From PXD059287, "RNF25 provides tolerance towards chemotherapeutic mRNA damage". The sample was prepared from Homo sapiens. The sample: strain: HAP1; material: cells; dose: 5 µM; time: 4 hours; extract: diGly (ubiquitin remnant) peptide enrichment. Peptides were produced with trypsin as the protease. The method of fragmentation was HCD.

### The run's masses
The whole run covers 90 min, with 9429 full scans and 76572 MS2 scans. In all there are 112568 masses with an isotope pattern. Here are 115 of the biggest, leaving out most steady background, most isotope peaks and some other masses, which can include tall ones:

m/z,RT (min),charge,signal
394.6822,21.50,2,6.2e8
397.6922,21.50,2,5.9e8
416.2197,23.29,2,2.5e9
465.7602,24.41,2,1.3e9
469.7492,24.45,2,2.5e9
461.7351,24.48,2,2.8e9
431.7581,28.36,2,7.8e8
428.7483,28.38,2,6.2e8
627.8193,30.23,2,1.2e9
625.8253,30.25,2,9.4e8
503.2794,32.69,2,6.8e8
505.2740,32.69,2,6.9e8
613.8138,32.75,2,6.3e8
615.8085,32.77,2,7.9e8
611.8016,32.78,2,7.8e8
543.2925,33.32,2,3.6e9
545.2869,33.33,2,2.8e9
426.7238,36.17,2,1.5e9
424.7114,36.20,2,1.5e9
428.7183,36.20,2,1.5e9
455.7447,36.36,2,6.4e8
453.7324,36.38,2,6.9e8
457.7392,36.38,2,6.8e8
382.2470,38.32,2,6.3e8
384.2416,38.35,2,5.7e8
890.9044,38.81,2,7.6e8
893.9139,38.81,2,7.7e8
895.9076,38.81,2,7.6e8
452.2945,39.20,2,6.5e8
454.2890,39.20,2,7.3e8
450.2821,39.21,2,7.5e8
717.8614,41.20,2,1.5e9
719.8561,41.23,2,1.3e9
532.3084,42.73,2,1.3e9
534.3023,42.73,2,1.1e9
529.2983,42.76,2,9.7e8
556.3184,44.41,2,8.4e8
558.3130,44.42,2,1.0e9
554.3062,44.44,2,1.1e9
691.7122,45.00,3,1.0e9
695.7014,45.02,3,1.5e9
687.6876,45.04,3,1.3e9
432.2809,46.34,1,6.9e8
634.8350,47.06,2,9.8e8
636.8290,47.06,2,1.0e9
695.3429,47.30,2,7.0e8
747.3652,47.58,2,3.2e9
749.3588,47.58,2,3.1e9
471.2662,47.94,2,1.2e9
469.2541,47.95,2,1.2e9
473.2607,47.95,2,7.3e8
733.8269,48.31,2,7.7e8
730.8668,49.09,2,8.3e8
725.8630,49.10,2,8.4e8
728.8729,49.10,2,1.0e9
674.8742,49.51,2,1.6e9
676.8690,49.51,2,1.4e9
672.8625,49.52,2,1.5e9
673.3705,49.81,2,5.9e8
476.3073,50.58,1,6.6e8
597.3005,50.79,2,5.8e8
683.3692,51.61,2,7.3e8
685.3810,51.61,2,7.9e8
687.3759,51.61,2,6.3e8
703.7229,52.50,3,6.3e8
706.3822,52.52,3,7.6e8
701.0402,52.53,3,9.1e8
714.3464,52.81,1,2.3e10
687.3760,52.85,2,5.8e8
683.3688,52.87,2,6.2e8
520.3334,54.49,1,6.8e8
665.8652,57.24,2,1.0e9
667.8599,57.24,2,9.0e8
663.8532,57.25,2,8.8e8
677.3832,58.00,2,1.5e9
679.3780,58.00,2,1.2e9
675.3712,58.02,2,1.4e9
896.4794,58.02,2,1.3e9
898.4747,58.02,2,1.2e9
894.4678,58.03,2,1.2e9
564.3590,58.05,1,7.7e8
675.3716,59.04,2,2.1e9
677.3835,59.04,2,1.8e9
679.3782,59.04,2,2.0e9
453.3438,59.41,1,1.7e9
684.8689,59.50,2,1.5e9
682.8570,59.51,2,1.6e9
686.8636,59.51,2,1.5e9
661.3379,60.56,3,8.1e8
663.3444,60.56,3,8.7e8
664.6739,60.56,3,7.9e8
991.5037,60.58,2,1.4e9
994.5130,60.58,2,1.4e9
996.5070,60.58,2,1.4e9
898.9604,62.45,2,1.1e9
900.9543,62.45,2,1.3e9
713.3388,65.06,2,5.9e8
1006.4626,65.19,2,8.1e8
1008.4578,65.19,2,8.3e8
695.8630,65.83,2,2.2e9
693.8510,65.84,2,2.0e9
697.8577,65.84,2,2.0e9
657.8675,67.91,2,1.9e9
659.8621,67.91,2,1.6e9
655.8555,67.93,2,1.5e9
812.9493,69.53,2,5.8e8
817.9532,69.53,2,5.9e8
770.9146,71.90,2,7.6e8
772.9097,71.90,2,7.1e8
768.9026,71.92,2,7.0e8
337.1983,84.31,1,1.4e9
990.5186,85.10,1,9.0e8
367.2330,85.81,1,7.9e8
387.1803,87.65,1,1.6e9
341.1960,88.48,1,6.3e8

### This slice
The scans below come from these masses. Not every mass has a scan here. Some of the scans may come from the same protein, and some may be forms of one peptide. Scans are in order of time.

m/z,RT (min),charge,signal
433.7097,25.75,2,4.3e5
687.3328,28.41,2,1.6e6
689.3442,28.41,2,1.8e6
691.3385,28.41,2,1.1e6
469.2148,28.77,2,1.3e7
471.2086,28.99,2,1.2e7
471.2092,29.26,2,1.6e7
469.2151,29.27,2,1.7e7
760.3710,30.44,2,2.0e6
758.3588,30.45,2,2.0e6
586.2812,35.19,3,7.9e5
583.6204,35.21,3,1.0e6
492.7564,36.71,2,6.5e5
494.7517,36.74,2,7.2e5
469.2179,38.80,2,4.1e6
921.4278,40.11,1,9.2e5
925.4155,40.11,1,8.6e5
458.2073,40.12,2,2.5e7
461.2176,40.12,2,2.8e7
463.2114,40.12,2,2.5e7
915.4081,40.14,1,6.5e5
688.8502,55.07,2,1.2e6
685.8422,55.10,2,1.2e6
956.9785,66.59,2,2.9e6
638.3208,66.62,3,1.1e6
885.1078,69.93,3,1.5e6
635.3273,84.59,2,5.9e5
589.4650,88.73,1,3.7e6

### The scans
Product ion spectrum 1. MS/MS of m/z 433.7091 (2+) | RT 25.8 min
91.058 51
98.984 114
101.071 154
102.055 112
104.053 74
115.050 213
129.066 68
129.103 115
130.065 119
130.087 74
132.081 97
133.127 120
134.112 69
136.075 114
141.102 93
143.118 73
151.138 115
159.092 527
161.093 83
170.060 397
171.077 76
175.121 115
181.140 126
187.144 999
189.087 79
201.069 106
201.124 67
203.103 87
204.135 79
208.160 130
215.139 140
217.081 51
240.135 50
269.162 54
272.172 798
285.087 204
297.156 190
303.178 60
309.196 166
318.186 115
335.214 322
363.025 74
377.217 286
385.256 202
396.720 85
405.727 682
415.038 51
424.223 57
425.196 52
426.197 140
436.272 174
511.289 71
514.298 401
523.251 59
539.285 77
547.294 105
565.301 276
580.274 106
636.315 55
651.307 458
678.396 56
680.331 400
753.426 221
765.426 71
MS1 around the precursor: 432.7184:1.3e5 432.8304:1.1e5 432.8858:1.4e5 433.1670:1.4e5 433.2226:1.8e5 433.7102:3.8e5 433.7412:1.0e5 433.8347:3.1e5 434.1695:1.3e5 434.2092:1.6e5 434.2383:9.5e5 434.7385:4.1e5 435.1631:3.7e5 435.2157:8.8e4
Best hit: WDETPGR(+6) [98%]
Protein: Splicing factor 3B subunit 1 (SF3B1, O75533)
Fragment ions: 159.092 -> imm W | 680.331 -> y6 | 335.214 -> y3 | 565.301 -> y5 | 181.140 -> y1 | 318.186 -> y3-NH3 | 102.055 -> imm E | 547.294 -> y5-H2O | 425.196 -> precursor-NH3++

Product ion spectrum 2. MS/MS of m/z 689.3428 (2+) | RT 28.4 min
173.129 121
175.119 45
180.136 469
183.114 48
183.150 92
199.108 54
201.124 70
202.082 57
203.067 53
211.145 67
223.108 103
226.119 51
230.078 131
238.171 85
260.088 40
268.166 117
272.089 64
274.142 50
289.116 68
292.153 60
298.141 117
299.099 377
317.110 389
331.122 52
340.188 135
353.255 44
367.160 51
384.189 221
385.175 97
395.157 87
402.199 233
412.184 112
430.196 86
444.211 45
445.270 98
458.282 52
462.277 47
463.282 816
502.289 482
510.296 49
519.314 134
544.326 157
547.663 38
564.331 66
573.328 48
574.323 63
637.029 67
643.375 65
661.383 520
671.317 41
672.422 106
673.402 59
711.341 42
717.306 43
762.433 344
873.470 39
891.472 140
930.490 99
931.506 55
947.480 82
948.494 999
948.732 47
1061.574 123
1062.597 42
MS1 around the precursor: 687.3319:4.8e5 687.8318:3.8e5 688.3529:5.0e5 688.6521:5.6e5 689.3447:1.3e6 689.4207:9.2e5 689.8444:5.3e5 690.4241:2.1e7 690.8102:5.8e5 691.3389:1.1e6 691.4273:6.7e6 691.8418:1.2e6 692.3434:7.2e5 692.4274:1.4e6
Best hit: GGDSIGETPTPGASK(+4) [99%]
Protein: Splicing factor 3B subunit 1 (SF3B1, O75533)
Fragment ions: 948.494 -> y10 | 463.282 -> y5 | 661.383 -> y7 | 317.110 -> b4 | 299.099 -> b4-H2O | 762.433 -> y8 | 402.199 -> a5 | 891.472 -> y9 | 230.078 -> b3 | 1061.574 -> y11 | 173.129 -> int. SI-CO | 412.184 -> b5-H2O | 930.490 -> y10-H2O | 445.270 -> y5-H2O | 385.175 -> int. GETP | 430.196 -> b5 | 238.171 -> y2 | 201.124 -> int. SI | 289.116 -> a4 | 564.331 -> y6 | 643.375 -> y7-H2O | 202.082 -> a3 | 199.108 -> int. TP | 203.067 -> int. DS | 226.119 -> int. PGA | 183.114 -> int. SI-H2O | 717.306 -> b8 | 260.088 -> int. GDS | 873.470 -> y9-H2O

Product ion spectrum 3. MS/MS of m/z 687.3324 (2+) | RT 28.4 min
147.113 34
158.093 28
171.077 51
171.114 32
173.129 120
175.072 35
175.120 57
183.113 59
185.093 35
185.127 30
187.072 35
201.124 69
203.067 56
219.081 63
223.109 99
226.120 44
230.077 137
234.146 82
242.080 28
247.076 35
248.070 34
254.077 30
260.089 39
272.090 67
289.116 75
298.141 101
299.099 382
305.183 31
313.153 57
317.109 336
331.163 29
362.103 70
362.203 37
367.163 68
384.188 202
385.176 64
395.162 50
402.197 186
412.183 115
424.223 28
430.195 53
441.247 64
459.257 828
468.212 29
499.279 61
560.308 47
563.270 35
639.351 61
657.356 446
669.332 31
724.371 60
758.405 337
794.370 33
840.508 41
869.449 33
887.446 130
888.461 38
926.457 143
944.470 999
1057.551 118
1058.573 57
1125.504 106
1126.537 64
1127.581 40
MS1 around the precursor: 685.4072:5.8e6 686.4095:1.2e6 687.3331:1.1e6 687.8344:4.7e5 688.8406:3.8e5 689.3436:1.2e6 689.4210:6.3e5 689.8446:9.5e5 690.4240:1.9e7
Compared with scan 2, this peptide measures about 4.02 Da lighter. The peaks in common include scan 2's b3, b4 and b5. Moved by the same mass: scan 2's y2 to 234.146, y5 to 459.257, y6 to 560.308, y7 to 657.356, y8 to 758.405.
Best hit: GGDSIGETPTPGASK [99%]
Protein: Splicing factor 3B subunit 1 (SF3B1, O75533)
Fragment ions: 944.470 -> y10 | 459.257 -> y5 | 657.356 -> y7 | 299.099 -> b4-H2O | 758.405 -> y8 | 317.109 -> b4 | 402.197 -> a5 | 926.457 -> y10-H2O | 230.077 -> b3 | 887.446 -> y9 | 173.129 -> int. SI-CO | 1057.551 -> y11 | 412.183 -> b5-H2O | 234.146 -> y2 | 289.116 -> a4 | 201.124 -> int. SI | 385.176 -> int. GETP | 441.247 -> y5-H2O | 639.351 -> y7-H2O | 183.113 -> int. SI-H2O | 313.153 -> int. PGAS | 203.067 -> int. DS | 430.195 -> b5 | 560.308 -> y6 | 226.120 -> int. PGA | 260.089 -> int. GDS | 362.203 -> y4 | 175.072 -> int. DS-CO | 187.072 -> int. GE | 147.113 -> y1 | 869.449 -> y9-H2O | 171.114 -> int. IG | 305.183 -> y3 | 242.080 -> int. GDS-H2O | 424.223 -> int. PTPGA

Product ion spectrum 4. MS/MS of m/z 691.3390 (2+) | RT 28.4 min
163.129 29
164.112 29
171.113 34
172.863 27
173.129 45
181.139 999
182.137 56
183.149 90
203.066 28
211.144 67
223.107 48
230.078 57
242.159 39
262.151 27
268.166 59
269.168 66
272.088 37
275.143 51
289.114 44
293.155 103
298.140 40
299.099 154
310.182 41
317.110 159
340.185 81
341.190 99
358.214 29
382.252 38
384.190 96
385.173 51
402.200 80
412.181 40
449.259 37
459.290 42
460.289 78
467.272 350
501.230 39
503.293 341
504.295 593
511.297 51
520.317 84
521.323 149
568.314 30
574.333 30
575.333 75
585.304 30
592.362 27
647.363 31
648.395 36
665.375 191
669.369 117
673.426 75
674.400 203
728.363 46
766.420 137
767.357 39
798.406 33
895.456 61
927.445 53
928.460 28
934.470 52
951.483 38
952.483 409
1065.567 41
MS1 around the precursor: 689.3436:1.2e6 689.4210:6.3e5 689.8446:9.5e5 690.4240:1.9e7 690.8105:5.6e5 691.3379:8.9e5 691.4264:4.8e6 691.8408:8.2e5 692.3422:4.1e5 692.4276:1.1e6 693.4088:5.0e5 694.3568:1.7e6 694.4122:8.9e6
Relative to scan 3, this peptide measures about 8.01 Da heavier. Recurring here: that scan's b3 and b4. Moved by the same mass: that scan's y2 to 242.159, y5 to 467.272, y6 to 568.314, y7 to 665.375, y8 to 766.420.
Best hit: GGDSIGETPTPGASK(+8) [99%]
Protein: Splicing factor 3B subunit 1 (SF3B1, O75533)
Fragment ions: 952.483 -> y10 | 467.272 -> y5 | 665.375 -> y7 | 317.110 -> b4 | 299.099 -> b4-H2O | 766.420 -> y8 | 895.456 -> y9 | 230.078 -> b3 | 934.470 -> y10-H2O | 385.173 -> int. GETP | 289.114 -> a4 | 1065.567 -> y11 | 412.181 -> b5-H2O | 242.159 -> y2 | 449.259 -> y5-H2O | 647.363 -> y7-H2O | 568.314 -> y6

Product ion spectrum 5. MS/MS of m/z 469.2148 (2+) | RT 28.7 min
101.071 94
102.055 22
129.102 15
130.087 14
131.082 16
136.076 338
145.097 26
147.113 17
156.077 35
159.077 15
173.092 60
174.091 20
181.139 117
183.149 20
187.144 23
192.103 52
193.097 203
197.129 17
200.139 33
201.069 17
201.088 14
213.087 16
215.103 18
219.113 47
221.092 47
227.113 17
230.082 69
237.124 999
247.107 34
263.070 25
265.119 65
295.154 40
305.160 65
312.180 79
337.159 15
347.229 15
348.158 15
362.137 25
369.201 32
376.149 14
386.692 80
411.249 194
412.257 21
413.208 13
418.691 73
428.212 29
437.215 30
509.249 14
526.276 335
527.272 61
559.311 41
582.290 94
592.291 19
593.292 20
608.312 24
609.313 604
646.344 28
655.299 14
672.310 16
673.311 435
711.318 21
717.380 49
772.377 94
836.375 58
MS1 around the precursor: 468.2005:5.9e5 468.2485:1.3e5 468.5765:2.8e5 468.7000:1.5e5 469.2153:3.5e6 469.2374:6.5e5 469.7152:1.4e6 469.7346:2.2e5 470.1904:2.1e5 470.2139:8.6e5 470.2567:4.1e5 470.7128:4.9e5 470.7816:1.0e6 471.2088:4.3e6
Best hit: TYM(ox)DVMR(+6) [99%]
Protein: Splicing factor 3B subunit 1 (SF3B1, O75533)
Fragment ions: 237.124 -> a2 | 609.313 -> y5-CH4SO | 673.311 -> y5 | 136.076 -> imm Y | 526.276 -> y4 | 411.249 -> y3 | 181.139 -> y1 | 772.377 -> y6-CH4SO | 386.692 -> y6-CH4SO++ | 312.180 -> y2 | 418.691 -> y6++ | 265.119 -> b2 | 305.160 -> y5-CH4SO++ | 836.375 -> y6 | 295.154 -> y2-NH3 | 247.107 -> b2-H2O | 437.215 -> precursor-CH4SO++ | 263.070 -> int. M(ox)D | 362.137 -> int. M(ox)DV | 215.103 -> int. DV | 348.158 -> b3-CH4SO | 337.159 -> y5++ | 509.249 -> y4-NH3 | 655.299 -> y5-H2O

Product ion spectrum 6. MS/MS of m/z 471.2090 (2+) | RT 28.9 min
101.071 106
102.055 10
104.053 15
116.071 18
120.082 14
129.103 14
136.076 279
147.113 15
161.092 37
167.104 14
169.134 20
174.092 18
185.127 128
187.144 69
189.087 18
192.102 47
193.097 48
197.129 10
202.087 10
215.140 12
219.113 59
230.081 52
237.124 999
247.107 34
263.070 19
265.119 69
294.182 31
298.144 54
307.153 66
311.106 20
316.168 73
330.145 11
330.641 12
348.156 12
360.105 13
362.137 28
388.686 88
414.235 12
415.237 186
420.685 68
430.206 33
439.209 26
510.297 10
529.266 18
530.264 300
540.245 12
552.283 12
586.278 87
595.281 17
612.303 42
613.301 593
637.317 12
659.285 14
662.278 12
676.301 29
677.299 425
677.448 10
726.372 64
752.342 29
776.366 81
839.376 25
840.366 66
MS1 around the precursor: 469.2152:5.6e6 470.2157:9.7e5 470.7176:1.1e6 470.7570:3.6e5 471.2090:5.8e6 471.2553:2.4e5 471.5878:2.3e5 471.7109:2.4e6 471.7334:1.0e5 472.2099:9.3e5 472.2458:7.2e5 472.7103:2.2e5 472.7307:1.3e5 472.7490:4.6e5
Against scan 5, this peptide measures about 3.99 Da heavier. Shared peaks include scan 5's b2. Moved by the same mass: that scan's y1 to 185.127, y2 to 316.168, y3 to 415.237, y4 to 530.264, y5 to 677.299.
Best hit: TYM(ox)DVMR(+10) [99%]
Protein: Splicing factor 3B subunit 1 (SF3B1, O75533)
Fragment ions: 237.124 -> a2 | 613.301 -> y5-CH4SO | 677.299 -> y5 | 530.264 -> y4 | 136.076 -> imm Y | 415.237 -> y3 | 185.127 -> y1 | 388.686 -> y6-CH4SO++ | 776.366 -> y6-CH4SO | 316.168 -> y2 | 265.119 -> b2 | 420.685 -> y6++ | 840.366 -> y6 | 247.107 -> b2-H2O | 362.137 -> int. M(ox)DV | 439.209 -> precursor-CH4SO++ | 311.106 -> int. YM(ox) | 263.070 -> int. M(ox)D | 104.053 -> imm M | 659.285 -> y5-H2O | 330.641 -> y5-NH3++ | 348.156 -> b3-CH4SO | 330.145 -> y5-H2O++

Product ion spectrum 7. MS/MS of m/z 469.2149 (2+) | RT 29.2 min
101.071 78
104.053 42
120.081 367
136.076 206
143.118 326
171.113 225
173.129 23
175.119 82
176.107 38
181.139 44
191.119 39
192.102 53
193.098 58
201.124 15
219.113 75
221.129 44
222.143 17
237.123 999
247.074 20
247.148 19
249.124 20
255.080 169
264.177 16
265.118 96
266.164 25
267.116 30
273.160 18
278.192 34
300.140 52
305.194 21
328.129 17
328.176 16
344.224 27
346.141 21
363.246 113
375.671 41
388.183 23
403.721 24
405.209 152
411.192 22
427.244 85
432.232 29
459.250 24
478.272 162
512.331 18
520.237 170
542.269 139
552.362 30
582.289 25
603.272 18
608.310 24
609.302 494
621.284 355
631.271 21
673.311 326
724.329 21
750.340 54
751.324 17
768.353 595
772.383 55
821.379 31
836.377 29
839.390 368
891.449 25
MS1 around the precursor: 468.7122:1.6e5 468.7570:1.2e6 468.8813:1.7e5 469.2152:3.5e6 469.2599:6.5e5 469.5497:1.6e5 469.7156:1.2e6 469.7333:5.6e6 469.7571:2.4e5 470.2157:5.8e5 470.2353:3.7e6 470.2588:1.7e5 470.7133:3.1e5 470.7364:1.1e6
Same precursor as scan 5 and at about the same time. A modification may sit on another residue here, which would move the fragments between the two sites. Shared peaks include scan 5's b2, y1, y5 and y6.
Best hit: TYMDVM(ox)R(+6) [90%]
Protein: Splicing factor 3B subunit 1 (SF3B1, O75533)
Fragment ions: 237.123 -> a2 | 673.311 -> y5 | 136.076 -> imm Y | 478.272 -> y4-CH4SO | 542.269 -> y4 | 363.246 -> y3-CH4SO | 265.118 -> b2 | 427.244 -> y3 | 181.139 -> y1 | 104.053 -> imm M | 836.377 -> y6 | 346.141 -> int. MDV | 328.176 -> y2 | 264.177 -> y2-CH4SO

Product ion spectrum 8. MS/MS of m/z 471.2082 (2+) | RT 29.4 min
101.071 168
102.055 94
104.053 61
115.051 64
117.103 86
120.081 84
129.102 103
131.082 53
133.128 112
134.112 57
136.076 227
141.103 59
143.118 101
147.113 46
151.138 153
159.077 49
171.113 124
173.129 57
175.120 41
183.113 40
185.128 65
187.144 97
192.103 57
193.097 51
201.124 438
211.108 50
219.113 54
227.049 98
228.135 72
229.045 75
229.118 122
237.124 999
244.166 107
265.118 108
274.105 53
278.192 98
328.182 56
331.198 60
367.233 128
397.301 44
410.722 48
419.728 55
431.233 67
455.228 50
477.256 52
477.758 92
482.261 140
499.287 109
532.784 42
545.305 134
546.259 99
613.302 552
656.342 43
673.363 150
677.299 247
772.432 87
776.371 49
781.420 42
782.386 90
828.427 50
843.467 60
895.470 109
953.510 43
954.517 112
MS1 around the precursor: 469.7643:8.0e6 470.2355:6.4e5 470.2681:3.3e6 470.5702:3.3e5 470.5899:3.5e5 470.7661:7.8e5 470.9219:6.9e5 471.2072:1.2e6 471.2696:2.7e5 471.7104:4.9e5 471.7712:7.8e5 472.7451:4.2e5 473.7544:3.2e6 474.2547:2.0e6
Same precursor as scan 6 and at about the same time. A modification may sit on another residue here, which would move the fragments between the two sites. Recurring here: that scan's b2, y1 and y5.
Best hit: TYMDVM(ox)R(+10) [55%]
Protein: Splicing factor 3B subunit 1 (SF3B1, O75533), if the peptide is right
Fragment ions: 237.124 -> a2 | 613.302 -> y5-CH4SO | 677.299 -> y5 | 136.076 -> imm Y | 482.261 -> y4-CH4SO | 367.233 -> y3-CH4SO | 265.118 -> b2 | 546.259 -> y4 | 431.233 -> y3 | 185.128 -> y1 | 104.053 -> imm M

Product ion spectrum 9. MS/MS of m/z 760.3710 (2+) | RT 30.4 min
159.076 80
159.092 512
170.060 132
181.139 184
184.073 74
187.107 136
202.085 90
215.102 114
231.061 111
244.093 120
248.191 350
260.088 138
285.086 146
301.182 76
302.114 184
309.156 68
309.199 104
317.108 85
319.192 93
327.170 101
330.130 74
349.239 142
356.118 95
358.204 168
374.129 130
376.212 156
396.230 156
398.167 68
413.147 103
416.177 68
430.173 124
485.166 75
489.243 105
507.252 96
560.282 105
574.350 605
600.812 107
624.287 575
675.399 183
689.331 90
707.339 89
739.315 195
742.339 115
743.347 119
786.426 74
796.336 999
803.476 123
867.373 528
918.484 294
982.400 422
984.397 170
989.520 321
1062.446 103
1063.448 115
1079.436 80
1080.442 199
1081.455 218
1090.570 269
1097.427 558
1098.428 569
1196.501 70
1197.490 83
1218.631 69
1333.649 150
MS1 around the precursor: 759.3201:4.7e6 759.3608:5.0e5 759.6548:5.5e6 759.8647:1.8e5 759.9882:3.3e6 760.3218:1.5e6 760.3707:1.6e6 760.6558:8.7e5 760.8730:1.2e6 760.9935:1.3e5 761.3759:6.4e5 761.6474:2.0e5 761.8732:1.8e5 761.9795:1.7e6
Best hit: WDQTADQTPGATPK(+4) [99%]
Protein: Splicing factor 3B subunit 1 (SF3B1, O75533)
Fragment ions: 574.350 -> y6 | 159.092 -> imm W | 248.191 -> y2 | 989.520 -> y10 | 918.484 -> y9 | 1090.570 -> y11 | 302.114 -> b2 | 675.399 -> y7 | 1333.649 -> y13 | 349.239 -> y3 | 430.173 -> b3 | 600.812 -> y12-H2O++ | 413.147 -> b3-NH3 | 786.426 -> y8-NH3 | 1218.631 -> y12 | 416.177 -> int. DQTA

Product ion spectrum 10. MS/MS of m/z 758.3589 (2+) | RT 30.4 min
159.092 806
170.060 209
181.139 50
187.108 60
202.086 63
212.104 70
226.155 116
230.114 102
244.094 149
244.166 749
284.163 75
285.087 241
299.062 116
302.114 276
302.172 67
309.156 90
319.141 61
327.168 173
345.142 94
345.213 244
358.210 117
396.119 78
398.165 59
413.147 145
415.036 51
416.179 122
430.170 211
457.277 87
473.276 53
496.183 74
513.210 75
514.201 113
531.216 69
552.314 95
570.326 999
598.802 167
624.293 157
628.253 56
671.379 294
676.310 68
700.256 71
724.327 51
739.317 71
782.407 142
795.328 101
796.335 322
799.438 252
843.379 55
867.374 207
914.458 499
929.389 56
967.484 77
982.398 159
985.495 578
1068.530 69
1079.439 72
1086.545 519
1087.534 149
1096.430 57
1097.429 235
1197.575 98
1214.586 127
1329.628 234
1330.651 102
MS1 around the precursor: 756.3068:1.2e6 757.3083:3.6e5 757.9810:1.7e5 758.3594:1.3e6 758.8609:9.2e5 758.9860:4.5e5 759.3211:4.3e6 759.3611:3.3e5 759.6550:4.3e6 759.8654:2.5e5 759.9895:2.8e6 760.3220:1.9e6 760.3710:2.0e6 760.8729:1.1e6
Compared with scan 9, this peptide measures about 4.02 Da lighter. Recurring here: that scan's b2 and b3. Moved by the same mass: that scan's y2 to 244.166, y3 to 345.213, y6 to 570.326, y7 to 671.379, y9 to 914.458.
Best hit: WDQTADQTPGATPK [99%]
Protein: Splicing factor 3B subunit 1 (SF3B1, O75533)
Fragment ions: 570.326 -> y6 | 159.092 -> imm W | 244.166 -> y2 | 985.495 -> y10 | 1086.545 -> y11 | 914.458 -> y9 | 671.379 -> y7 | 302.114 -> b2 | 799.438 -> y8 | 345.213 -> y3 | 1329.628 -> y13 | 430.170 -> b3 | 327.168 -> int. QTP | 598.802 -> y12-H2O++ | 244.094 -> int. DQ | 413.147 -> b3-NH3 | 782.407 -> y8-NH3 | 1214.586 -> y12 | 416.179 -> int. DQTA | 226.155 -> y2-H2O | 230.114 -> int. QT | 1197.575 -> y12-NH3 | 552.314 -> y6-H2O | 345.142 -> int. DQT | 309.156 -> int. QTP-H2O | 967.484 -> y10-H2O | 513.210 -> b4-H2O | 700.256 -> b6-NH3 | 212.104 -> int. QT-H2O | 1068.530 -> y11-H2O | 531.216 -> b4 | 473.276 -> y5

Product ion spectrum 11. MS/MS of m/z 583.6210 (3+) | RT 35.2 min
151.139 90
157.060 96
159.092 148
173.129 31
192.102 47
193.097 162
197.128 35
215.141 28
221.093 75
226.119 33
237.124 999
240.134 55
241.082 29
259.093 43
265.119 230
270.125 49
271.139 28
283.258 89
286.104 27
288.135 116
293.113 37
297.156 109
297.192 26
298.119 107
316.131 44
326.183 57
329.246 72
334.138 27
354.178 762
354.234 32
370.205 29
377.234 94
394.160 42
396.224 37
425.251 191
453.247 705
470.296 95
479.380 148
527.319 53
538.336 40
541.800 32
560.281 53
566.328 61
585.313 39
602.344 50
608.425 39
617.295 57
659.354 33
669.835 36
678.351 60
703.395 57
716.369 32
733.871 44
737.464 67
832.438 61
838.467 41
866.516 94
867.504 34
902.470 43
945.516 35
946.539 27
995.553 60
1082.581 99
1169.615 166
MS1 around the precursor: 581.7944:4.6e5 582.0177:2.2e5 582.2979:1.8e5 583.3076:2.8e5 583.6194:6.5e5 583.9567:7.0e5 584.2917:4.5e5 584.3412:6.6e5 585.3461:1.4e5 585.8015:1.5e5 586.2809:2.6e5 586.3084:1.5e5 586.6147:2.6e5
Best hit: TYEWSSEEEEPVK(+4)K(+4) [99%]
Protein: Atlastin-1 (ATL1, Q8WXF7)
Fragment ions: 237.124 -> a2 | 265.119 -> b2 | 425.251 -> y7-NH3++ | 1169.615 -> y10 | 159.092 -> imm W | 479.380 -> y4 | 288.135 -> int. EW-CO | 298.119 -> int. EW-H2O | 1082.581 -> y9 | 866.516 -> y7 | 151.139 -> y1 | 283.258 -> y2 | 737.464 -> y6 | 995.553 -> y8 | 678.351 -> y11++ | 316.131 -> int. EW | 733.871 -> y12-H2O++ | 259.093 -> int. EE | 394.160 -> b3 | 585.313 -> y10++ | 608.425 -> y5 | 293.113 -> int. YE | 669.835 -> y11-NH3++ | 197.128 -> int. PV | 541.800 -> y9++ | 241.082 -> int. EE-H2O

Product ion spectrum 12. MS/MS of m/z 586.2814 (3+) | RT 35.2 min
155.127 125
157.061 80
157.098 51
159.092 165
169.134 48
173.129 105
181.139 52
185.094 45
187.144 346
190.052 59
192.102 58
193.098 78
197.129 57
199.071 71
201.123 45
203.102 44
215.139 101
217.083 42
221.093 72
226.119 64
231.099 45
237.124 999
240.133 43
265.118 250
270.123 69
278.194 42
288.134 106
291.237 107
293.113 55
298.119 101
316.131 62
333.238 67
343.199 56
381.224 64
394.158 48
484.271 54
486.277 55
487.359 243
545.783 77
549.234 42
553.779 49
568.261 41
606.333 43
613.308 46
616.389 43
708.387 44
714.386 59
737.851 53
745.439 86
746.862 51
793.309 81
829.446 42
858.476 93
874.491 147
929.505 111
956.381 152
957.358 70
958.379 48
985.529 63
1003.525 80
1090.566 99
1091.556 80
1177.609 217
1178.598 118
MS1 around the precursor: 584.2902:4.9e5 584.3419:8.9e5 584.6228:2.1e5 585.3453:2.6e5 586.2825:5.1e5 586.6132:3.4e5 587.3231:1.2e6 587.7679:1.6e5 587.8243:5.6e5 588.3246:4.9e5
Compared with scan 11, the neutral mass is about 7.98 Da heavier. Shared peaks include scan 11's b2 and b3. Shifted by that mass: that scan's y2 to 291.237, y4 to 487.359, y6 to 745.439, y7 to 874.491, y8 to 1003.525.
Best hit: TYEWSSEEEEPVK(+8)K(+8) [99%]
Protein: Atlastin-1 (ATL1, Q8WXF7)
Fragment ions: 237.124 -> a2 | 187.144 -> y3-NH3++ | 265.118 -> b2 | 487.359 -> y4 | 1177.609 -> y10 | 159.092 -> imm W | 874.491 -> y7 | 155.127 -> y1 | 291.237 -> y2 | 288.134 -> int. EW-CO | 298.119 -> int. EW-H2O | 1090.566 -> y9 | 745.439 -> y6 | 1003.525 -> y8 | 545.783 -> y9++ | 199.071 -> int. SE-H2O | 333.238 -> int. PVK(+8) | 985.529 -> y8-H2O | 316.131 -> int. EW | 197.129 -> int. PV | 293.113 -> int. YE | 737.851 -> y12-H2O++ | 746.862 -> y12++ | 169.134 -> int. PV-CO | 394.158 -> b3 | 616.389 -> y5 | 217.083 -> int. SE

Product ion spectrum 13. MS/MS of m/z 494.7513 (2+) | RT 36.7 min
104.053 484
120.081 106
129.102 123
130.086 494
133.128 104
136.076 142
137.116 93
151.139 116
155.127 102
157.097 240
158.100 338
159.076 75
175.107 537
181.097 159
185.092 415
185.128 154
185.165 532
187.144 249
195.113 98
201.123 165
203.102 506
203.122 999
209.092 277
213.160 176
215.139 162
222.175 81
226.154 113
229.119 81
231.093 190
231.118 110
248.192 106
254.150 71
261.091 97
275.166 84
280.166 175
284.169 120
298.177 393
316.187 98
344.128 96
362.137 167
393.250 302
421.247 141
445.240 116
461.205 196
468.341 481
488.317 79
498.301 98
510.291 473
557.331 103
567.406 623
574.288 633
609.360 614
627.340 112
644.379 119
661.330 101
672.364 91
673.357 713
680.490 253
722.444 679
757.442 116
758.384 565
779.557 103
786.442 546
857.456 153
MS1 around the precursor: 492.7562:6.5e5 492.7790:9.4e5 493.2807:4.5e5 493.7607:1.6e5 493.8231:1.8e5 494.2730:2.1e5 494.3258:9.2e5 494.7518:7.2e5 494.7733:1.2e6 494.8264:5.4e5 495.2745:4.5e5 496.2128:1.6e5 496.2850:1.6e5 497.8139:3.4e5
Best hit: MVMETIEK(+8) [85%]
Protein: Splicing factor 3B subunit 1 (SF3B1, O75533)
Fragment ions: 203.122 -> a2 | 758.384 -> y6 | 104.053 -> imm M | 857.456 -> y7 | 284.169 -> y2 | 627.340 -> y5 | 231.118 -> b2 | 155.127 -> y1 | 498.301 -> y4 | 137.116 -> y1-H2O

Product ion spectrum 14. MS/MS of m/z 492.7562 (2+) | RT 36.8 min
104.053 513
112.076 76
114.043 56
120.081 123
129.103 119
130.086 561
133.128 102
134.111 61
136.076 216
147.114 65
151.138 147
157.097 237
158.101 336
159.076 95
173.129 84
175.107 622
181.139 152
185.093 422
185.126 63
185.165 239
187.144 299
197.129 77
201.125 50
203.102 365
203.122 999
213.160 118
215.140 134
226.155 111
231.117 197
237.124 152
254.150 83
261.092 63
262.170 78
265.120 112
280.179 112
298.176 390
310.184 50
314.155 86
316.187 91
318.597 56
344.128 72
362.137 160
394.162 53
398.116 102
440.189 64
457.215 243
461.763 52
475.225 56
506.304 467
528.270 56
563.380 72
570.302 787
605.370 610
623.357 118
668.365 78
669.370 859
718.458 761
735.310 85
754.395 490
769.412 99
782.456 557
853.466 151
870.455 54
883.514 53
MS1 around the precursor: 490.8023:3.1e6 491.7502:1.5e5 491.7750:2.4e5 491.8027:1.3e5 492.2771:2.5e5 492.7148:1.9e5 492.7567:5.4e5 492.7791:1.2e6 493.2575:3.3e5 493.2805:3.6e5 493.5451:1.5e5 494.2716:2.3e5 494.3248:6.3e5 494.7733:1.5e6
Relative to scan 13, this peptide measures about 3.99 Da lighter. The peaks in common include that scan's b2. Moved by the same mass: scan 13's y1 to 151.138, y2 to 280.179, y5 to 623.357, y6 to 754.395, y7 to 853.466.
Best hit: MVMETIEK(+4) [85%]
Protein: Splicing factor 3B subunit 1 (SF3B1, O75533)
Fragment ions: 203.122 -> a2 | 104.053 -> imm M | 754.395 -> y6 | 231.117 -> b2 | 362.137 -> int. MET | 853.466 -> y7 | 151.138 -> y1 | 623.357 -> y5 | 280.179 -> y2 | 133.128 -> y1-H2O | 262.170 -> y2-H2O | 344.128 -> int. MET-H2O | 134.111 -> y1-NH3 | 475.225 -> int. METI

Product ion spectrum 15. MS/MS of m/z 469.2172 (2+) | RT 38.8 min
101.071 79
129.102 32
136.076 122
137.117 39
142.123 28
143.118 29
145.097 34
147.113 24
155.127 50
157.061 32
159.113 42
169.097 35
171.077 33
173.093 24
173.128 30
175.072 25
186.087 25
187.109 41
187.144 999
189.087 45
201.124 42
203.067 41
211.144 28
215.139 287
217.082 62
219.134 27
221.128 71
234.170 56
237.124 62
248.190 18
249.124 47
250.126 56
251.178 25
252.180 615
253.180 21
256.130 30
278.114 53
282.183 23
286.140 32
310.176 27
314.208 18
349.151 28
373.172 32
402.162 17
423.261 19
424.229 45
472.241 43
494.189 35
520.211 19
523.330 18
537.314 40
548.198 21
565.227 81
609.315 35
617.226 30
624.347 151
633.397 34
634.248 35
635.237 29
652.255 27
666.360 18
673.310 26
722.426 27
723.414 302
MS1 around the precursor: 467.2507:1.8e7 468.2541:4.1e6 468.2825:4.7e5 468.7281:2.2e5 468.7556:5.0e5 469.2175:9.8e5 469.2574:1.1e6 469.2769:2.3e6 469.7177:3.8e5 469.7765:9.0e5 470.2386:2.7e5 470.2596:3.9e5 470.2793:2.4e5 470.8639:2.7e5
Best hit: unknown

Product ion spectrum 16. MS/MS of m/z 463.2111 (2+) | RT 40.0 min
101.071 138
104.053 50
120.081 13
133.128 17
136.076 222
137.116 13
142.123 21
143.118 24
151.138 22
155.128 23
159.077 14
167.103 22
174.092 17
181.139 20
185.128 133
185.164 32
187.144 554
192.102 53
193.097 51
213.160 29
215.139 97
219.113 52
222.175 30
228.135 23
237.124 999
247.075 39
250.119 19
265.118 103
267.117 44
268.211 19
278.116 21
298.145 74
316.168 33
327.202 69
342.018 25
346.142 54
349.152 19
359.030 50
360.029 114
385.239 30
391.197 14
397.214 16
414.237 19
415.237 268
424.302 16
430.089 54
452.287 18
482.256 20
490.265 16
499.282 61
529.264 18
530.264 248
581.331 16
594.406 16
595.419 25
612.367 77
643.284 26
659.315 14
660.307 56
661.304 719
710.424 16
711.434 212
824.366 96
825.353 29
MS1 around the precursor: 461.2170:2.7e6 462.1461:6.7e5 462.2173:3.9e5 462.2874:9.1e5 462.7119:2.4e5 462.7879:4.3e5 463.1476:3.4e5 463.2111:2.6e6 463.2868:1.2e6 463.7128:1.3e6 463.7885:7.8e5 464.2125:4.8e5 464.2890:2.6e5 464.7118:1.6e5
Compared with scan 6, this peptide measures about 16.00 Da lighter. Recurring here: that scan's b2, y1, y2, y3 and y4. Moved by the same mass: scan 6's y5 to 661.304, y6 to 824.366.
Best hit: TYMDVMR(+10) [99%]
Protein: Splicing factor 3B subunit 1 (SF3B1, O75533)
Fragment ions: 237.124 -> a2 | 661.304 -> y5 | 415.237 -> y3 | 530.264 -> y4 | 136.076 -> imm Y | 185.128 -> y1 | 265.118 -> b2 | 824.366 -> y6 | 346.142 -> int. MDV | 104.053 -> imm M | 247.075 -> int. MD | 316.168 -> y2

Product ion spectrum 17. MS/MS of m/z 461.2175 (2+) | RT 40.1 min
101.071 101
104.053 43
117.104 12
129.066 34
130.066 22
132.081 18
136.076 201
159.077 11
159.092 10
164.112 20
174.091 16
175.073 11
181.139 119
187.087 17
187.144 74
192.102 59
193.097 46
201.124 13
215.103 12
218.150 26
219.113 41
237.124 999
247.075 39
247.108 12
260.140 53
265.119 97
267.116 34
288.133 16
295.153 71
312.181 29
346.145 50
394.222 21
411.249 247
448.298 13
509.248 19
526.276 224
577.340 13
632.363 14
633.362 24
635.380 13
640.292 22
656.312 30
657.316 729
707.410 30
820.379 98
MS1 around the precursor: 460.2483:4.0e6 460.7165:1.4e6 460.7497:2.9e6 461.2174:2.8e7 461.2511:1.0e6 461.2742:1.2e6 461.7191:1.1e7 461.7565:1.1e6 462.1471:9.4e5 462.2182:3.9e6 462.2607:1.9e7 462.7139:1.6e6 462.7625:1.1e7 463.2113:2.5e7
Compared with scan 5, this peptide measures about 15.99 Da lighter. Recurring here: that scan's b2, y1, y2, y3 and y4. Shifted by that mass: that scan's y5 to 657.316, y6 to 820.379.
Best hit: TYMDVMR(+6) [99%]
Protein: Splicing factor 3B subunit 1 (SF3B1, O75533)
Fragment ions: 237.124 -> a2 | 657.316 -> y5 | 411.249 -> y3 | 526.276 -> y4 | 136.076 -> imm Y | 181.139 -> y1 | 820.379 -> y6 | 265.119 -> b2 | 295.153 -> y2-NH3 | 346.145 -> int. MDV | 104.053 -> imm M | 247.075 -> int. MD | 312.181 -> y2 | 640.292 -> y5-NH3 | 394.222 -> y3-NH3 | 164.112 -> y1-NH3 | 509.248 -> y4-NH3 | 247.108 -> b2-H2O | 215.103 -> int. DV

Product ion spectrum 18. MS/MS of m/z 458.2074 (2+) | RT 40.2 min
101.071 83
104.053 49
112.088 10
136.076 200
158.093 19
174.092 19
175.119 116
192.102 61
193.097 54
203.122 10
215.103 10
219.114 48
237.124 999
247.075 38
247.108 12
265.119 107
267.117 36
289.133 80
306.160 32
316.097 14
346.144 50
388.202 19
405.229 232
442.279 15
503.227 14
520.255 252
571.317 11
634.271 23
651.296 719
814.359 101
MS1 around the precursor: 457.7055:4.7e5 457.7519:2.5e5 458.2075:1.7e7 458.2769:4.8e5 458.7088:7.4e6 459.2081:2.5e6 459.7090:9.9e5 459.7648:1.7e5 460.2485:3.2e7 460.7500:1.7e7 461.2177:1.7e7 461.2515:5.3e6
Against scan 17, this peptide measures about 6.02 Da lighter. Shared peaks include scan 17's b2. Moved by the same mass: scan 17's y1 to 175.119, y2 to 306.160, y3 to 405.229, y4 to 520.255, y5 to 651.296.
Best hit: TYMDVMR [99%]
Protein: Splicing factor 3B subunit 1 (SF3B1, O75533)
Fragment ions: 237.124 -> a2 | 651.296 -> y5 | 520.255 -> y4 | 405.229 -> y3 | 136.076 -> imm Y | 175.119 -> y1 | 265.119 -> b2 | 814.359 -> y6 | 289.133 -> y2-NH3 | 346.144 -> int. MDV | 104.053 -> imm M | 247.075 -> int. MD | 306.160 -> y2 | 634.271 -> y5-NH3 | 158.093 -> y1-NH3 | 388.202 -> y3-NH3 | 503.227 -> y4-NH3 | 247.108 -> b2-H2O | 215.103 -> int. DV | 112.088 -> imm R-NH3

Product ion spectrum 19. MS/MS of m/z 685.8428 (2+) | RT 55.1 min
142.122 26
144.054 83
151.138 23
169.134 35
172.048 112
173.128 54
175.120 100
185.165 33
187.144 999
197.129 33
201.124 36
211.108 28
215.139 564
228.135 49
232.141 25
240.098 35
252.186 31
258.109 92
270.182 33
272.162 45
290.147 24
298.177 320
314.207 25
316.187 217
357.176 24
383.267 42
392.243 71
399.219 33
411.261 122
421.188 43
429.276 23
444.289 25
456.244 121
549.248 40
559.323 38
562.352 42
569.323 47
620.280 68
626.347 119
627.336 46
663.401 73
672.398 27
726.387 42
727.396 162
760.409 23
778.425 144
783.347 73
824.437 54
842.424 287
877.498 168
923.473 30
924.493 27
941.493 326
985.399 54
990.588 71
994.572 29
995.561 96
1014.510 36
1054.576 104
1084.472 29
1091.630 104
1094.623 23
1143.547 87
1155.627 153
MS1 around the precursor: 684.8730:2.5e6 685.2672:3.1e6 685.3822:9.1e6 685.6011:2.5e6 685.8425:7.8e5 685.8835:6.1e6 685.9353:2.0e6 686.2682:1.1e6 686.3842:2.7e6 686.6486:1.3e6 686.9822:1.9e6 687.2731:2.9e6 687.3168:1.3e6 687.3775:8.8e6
Best hit: VQENC[+125.0477]IDLVGR [90%]
Protein: Splicing factor 3B subunit 1 (SF3B1, O75533)
Fragment ions: 175.120 -> y1 | 1143.547 -> y9 | 228.135 -> b2 | 559.323 -> y5 | 1014.510 -> y8 | 211.108 -> b2-NH3 | 672.398 -> y6 | 444.289 -> y4 | 232.141 -> y2 | 357.176 -> b3

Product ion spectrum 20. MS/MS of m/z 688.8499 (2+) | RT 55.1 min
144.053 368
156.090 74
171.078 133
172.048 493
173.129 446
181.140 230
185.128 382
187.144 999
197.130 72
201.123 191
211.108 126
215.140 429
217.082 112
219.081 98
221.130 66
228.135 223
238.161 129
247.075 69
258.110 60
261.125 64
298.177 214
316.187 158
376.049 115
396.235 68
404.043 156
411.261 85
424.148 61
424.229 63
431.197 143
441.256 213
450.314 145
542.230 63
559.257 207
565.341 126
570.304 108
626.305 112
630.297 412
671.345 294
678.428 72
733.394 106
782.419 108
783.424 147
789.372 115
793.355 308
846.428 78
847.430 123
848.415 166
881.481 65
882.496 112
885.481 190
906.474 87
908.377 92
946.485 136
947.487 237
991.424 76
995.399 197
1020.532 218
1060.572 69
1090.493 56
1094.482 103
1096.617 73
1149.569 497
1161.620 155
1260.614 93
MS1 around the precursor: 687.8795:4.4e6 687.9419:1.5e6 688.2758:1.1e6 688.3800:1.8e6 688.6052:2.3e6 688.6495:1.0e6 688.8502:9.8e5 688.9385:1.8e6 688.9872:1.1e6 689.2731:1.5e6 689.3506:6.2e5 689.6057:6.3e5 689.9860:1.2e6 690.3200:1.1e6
Relative to scan 19, the neutral mass is about 6.01 Da heavier. The peaks in common include scan 19's b2. Moved by the same mass: scan 19's y1 to 181.140, y2 to 238.161, y4 to 450.314, y5 to 565.341, y6 to 678.428.
Best hit: VQENC[+125.0477]IDLVGR[+6.0201] [90%]
Protein: Splicing factor 3B subunit 1 (SF3B1, O75533)
Fragment ions: 1149.569 -> y9 | 181.140 -> y1 | 228.135 -> b2 | 1020.532 -> y8 | 450.314 -> y4 | 238.161 -> y2 | 565.341 -> y5 | 211.108 -> b2-NH3 | 678.428 -> y6

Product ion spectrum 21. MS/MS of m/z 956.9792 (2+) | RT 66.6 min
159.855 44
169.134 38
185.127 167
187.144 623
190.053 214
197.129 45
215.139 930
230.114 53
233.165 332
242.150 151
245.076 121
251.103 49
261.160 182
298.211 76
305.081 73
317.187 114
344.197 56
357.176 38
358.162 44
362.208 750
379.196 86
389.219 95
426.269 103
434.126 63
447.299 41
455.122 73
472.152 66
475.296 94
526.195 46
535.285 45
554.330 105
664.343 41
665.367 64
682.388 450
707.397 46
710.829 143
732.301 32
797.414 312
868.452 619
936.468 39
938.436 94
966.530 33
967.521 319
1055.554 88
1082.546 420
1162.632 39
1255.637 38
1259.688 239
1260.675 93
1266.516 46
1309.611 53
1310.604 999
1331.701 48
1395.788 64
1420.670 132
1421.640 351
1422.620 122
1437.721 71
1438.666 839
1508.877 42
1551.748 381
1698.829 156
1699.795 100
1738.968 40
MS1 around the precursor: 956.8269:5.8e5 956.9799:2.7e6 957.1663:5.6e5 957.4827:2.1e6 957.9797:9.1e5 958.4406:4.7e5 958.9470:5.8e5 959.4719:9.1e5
Best hit: TLFIQC[+125.0477]DVADQQQLR[+10.0083] [90%]
Protein: 15-hydroxyprostaglandin dehydrogenase [NAD(+)] (HPGD, P15428)
Fragment ions: 1310.604 -> y10 | 215.139 -> b2 | 1438.666 -> y11 | 362.208 -> b3 | 187.144 -> a2 | 868.452 -> y7 | 682.388 -> y5 | 1082.546 -> y9 | 1551.748 -> y12 | 1421.640 -> y11-NH3 | 233.165 -> int. LF-CO | 967.521 -> y8 | 797.414 -> y6 | 261.160 -> int. LF | 185.127 -> y1 | 1698.829 -> y13 | 242.150 -> int. IQ | 710.829 -> y11-H2O++ | 554.330 -> y4 | 426.269 -> y3 | 389.219 -> int. FIQ | 475.296 -> b4 | 298.211 -> y2 | 472.152 -> int. QC[+125.0477]D | 665.367 -> y5-NH3 | 344.197 -> b3-H2O | 197.129 -> b2-H2O | 447.299 -> a4

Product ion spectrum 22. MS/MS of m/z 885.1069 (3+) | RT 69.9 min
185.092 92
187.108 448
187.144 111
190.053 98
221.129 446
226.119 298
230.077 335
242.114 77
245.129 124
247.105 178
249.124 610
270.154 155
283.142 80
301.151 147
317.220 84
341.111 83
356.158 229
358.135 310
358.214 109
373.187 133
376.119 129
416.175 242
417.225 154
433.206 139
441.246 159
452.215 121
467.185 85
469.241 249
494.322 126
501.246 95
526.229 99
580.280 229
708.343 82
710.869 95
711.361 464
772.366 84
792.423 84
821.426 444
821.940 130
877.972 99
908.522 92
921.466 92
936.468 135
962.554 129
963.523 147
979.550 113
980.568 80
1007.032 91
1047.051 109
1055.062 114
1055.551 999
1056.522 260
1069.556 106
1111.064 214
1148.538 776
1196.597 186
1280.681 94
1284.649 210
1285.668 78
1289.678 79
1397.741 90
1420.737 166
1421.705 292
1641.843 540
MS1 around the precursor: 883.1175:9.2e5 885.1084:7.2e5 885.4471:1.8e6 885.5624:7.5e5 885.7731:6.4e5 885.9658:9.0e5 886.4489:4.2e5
Best hit: SVNDQPSGNLPFLK(+8)PDDIQYFDK(+8) [99%]
Protein: Splicing factor 3B subunit 1 (SF3B1, O75533)
Fragment ions: 1055.551 -> y18++ | 1148.538 -> y9 | 1641.843 -> y13 | 187.108 -> b2 | 821.426 -> y6 | 230.077 -> int. ND | 358.135 -> int. NDQ | 226.119 -> int. QP | 469.241 -> int. PSGNL | 416.175 -> b4 | 356.158 -> int. PSGN | 580.280 -> y4 | 1111.064 -> y19-NH3++ | 1284.649 -> y10 | 270.154 -> y2 | 417.225 -> y3 | 301.151 -> b3 | 936.468 -> y7 | 494.322 -> int. PFLK(+8) | 245.129 -> int. PF | 358.214 -> int. LPF | 1047.051 -> y18-NH3++ | 526.229 -> b5-H2O | 877.972 -> y14++ | 185.092 -> int. PS | 1007.032 -> y17++ | 1397.741 -> y11 | 708.343 -> y5 | 283.142 -> b3-H2O | 242.114 -> int. PSG

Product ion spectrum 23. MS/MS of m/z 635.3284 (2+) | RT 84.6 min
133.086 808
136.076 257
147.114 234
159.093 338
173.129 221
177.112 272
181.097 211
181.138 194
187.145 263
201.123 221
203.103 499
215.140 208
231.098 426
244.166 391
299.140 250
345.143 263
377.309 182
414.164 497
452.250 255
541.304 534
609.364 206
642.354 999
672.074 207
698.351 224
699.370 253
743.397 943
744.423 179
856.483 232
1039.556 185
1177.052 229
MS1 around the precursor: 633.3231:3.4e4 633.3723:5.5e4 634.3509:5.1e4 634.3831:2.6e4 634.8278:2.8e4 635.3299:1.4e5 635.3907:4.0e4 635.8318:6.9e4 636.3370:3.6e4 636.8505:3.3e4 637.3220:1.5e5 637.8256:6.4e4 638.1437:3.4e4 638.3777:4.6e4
Best hit: no peptide assigned

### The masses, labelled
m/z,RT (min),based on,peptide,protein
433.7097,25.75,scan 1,WDETPGR(+6),SF3B1
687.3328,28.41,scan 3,GGDSIGETPTPGASK,SF3B1
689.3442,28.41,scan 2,GGDSIGETPTPGASK(+4),SF3B1
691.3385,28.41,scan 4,GGDSIGETPTPGASK(+8),SF3B1
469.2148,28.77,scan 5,TYM(ox)DVMR(+6),SF3B1
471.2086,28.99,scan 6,TYM(ox)DVMR(+10),SF3B1
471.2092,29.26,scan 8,TYMDVM(ox)R(+10) (uncertain),"SF3B1, if the peptide is right"
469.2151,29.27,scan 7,TYMDVM(ox)R(+6),SF3B1
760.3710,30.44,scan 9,WDQTADQTPGATPK(+4),SF3B1
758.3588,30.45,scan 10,WDQTADQTPGATPK,SF3B1
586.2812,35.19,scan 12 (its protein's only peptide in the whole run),TYEWSSEEEEPVK(+8)K(+8),ATL1 (rests on one peptide)
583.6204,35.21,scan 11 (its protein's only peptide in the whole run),TYEWSSEEEEPVK(+4)K(+4),ATL1 (rests on one peptide)
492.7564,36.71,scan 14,MVMETIEK(+4),SF3B1
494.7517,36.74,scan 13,MVMETIEK(+8),SF3B1
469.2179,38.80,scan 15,unlabelled,-
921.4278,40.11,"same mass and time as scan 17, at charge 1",TYMDVMR(+6),SF3B1
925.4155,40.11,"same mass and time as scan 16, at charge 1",TYMDVMR(+10),SF3B1
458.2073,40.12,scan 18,TYMDVMR,SF3B1
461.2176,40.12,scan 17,TYMDVMR(+6),SF3B1
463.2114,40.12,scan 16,TYMDVMR(+10),SF3B1
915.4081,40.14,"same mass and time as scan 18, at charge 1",TYMDVMR,SF3B1
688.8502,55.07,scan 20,VQENC[+125.0477]IDLVGR[+6.0201],SF3B1
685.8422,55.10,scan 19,VQENC[+125.0477]IDLVGR,SF3B1
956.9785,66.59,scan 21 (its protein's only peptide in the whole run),TLFIQC[+125.0477]DVADQQQLR[+10.0083],HPGD (rests on one peptide)
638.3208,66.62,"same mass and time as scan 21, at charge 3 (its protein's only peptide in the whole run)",TLFIQC[+125.0477]DVADQQQLR[+10.0083],HPGD (rests on one peptide)
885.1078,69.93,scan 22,SVNDQPSGNLPFLK(+8)PDDIQYFDK(+8),SF3B1
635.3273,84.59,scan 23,unlabelled,-
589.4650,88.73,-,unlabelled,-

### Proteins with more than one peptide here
- Scans 1, 2, 3, 4, 5, 6, 7, 9, 10, 13, 14, 16, 17, 18, 19, 20 and 22: 7 peptides of Splicing factor 3B subunit 1 (SF3B1, O75533). These scans cover residues 151-157, 200-213, 232-238, 319-333, 455-477, 867-874 and 1031-1041 of its 1304 residues. Scan 8 may belong here too.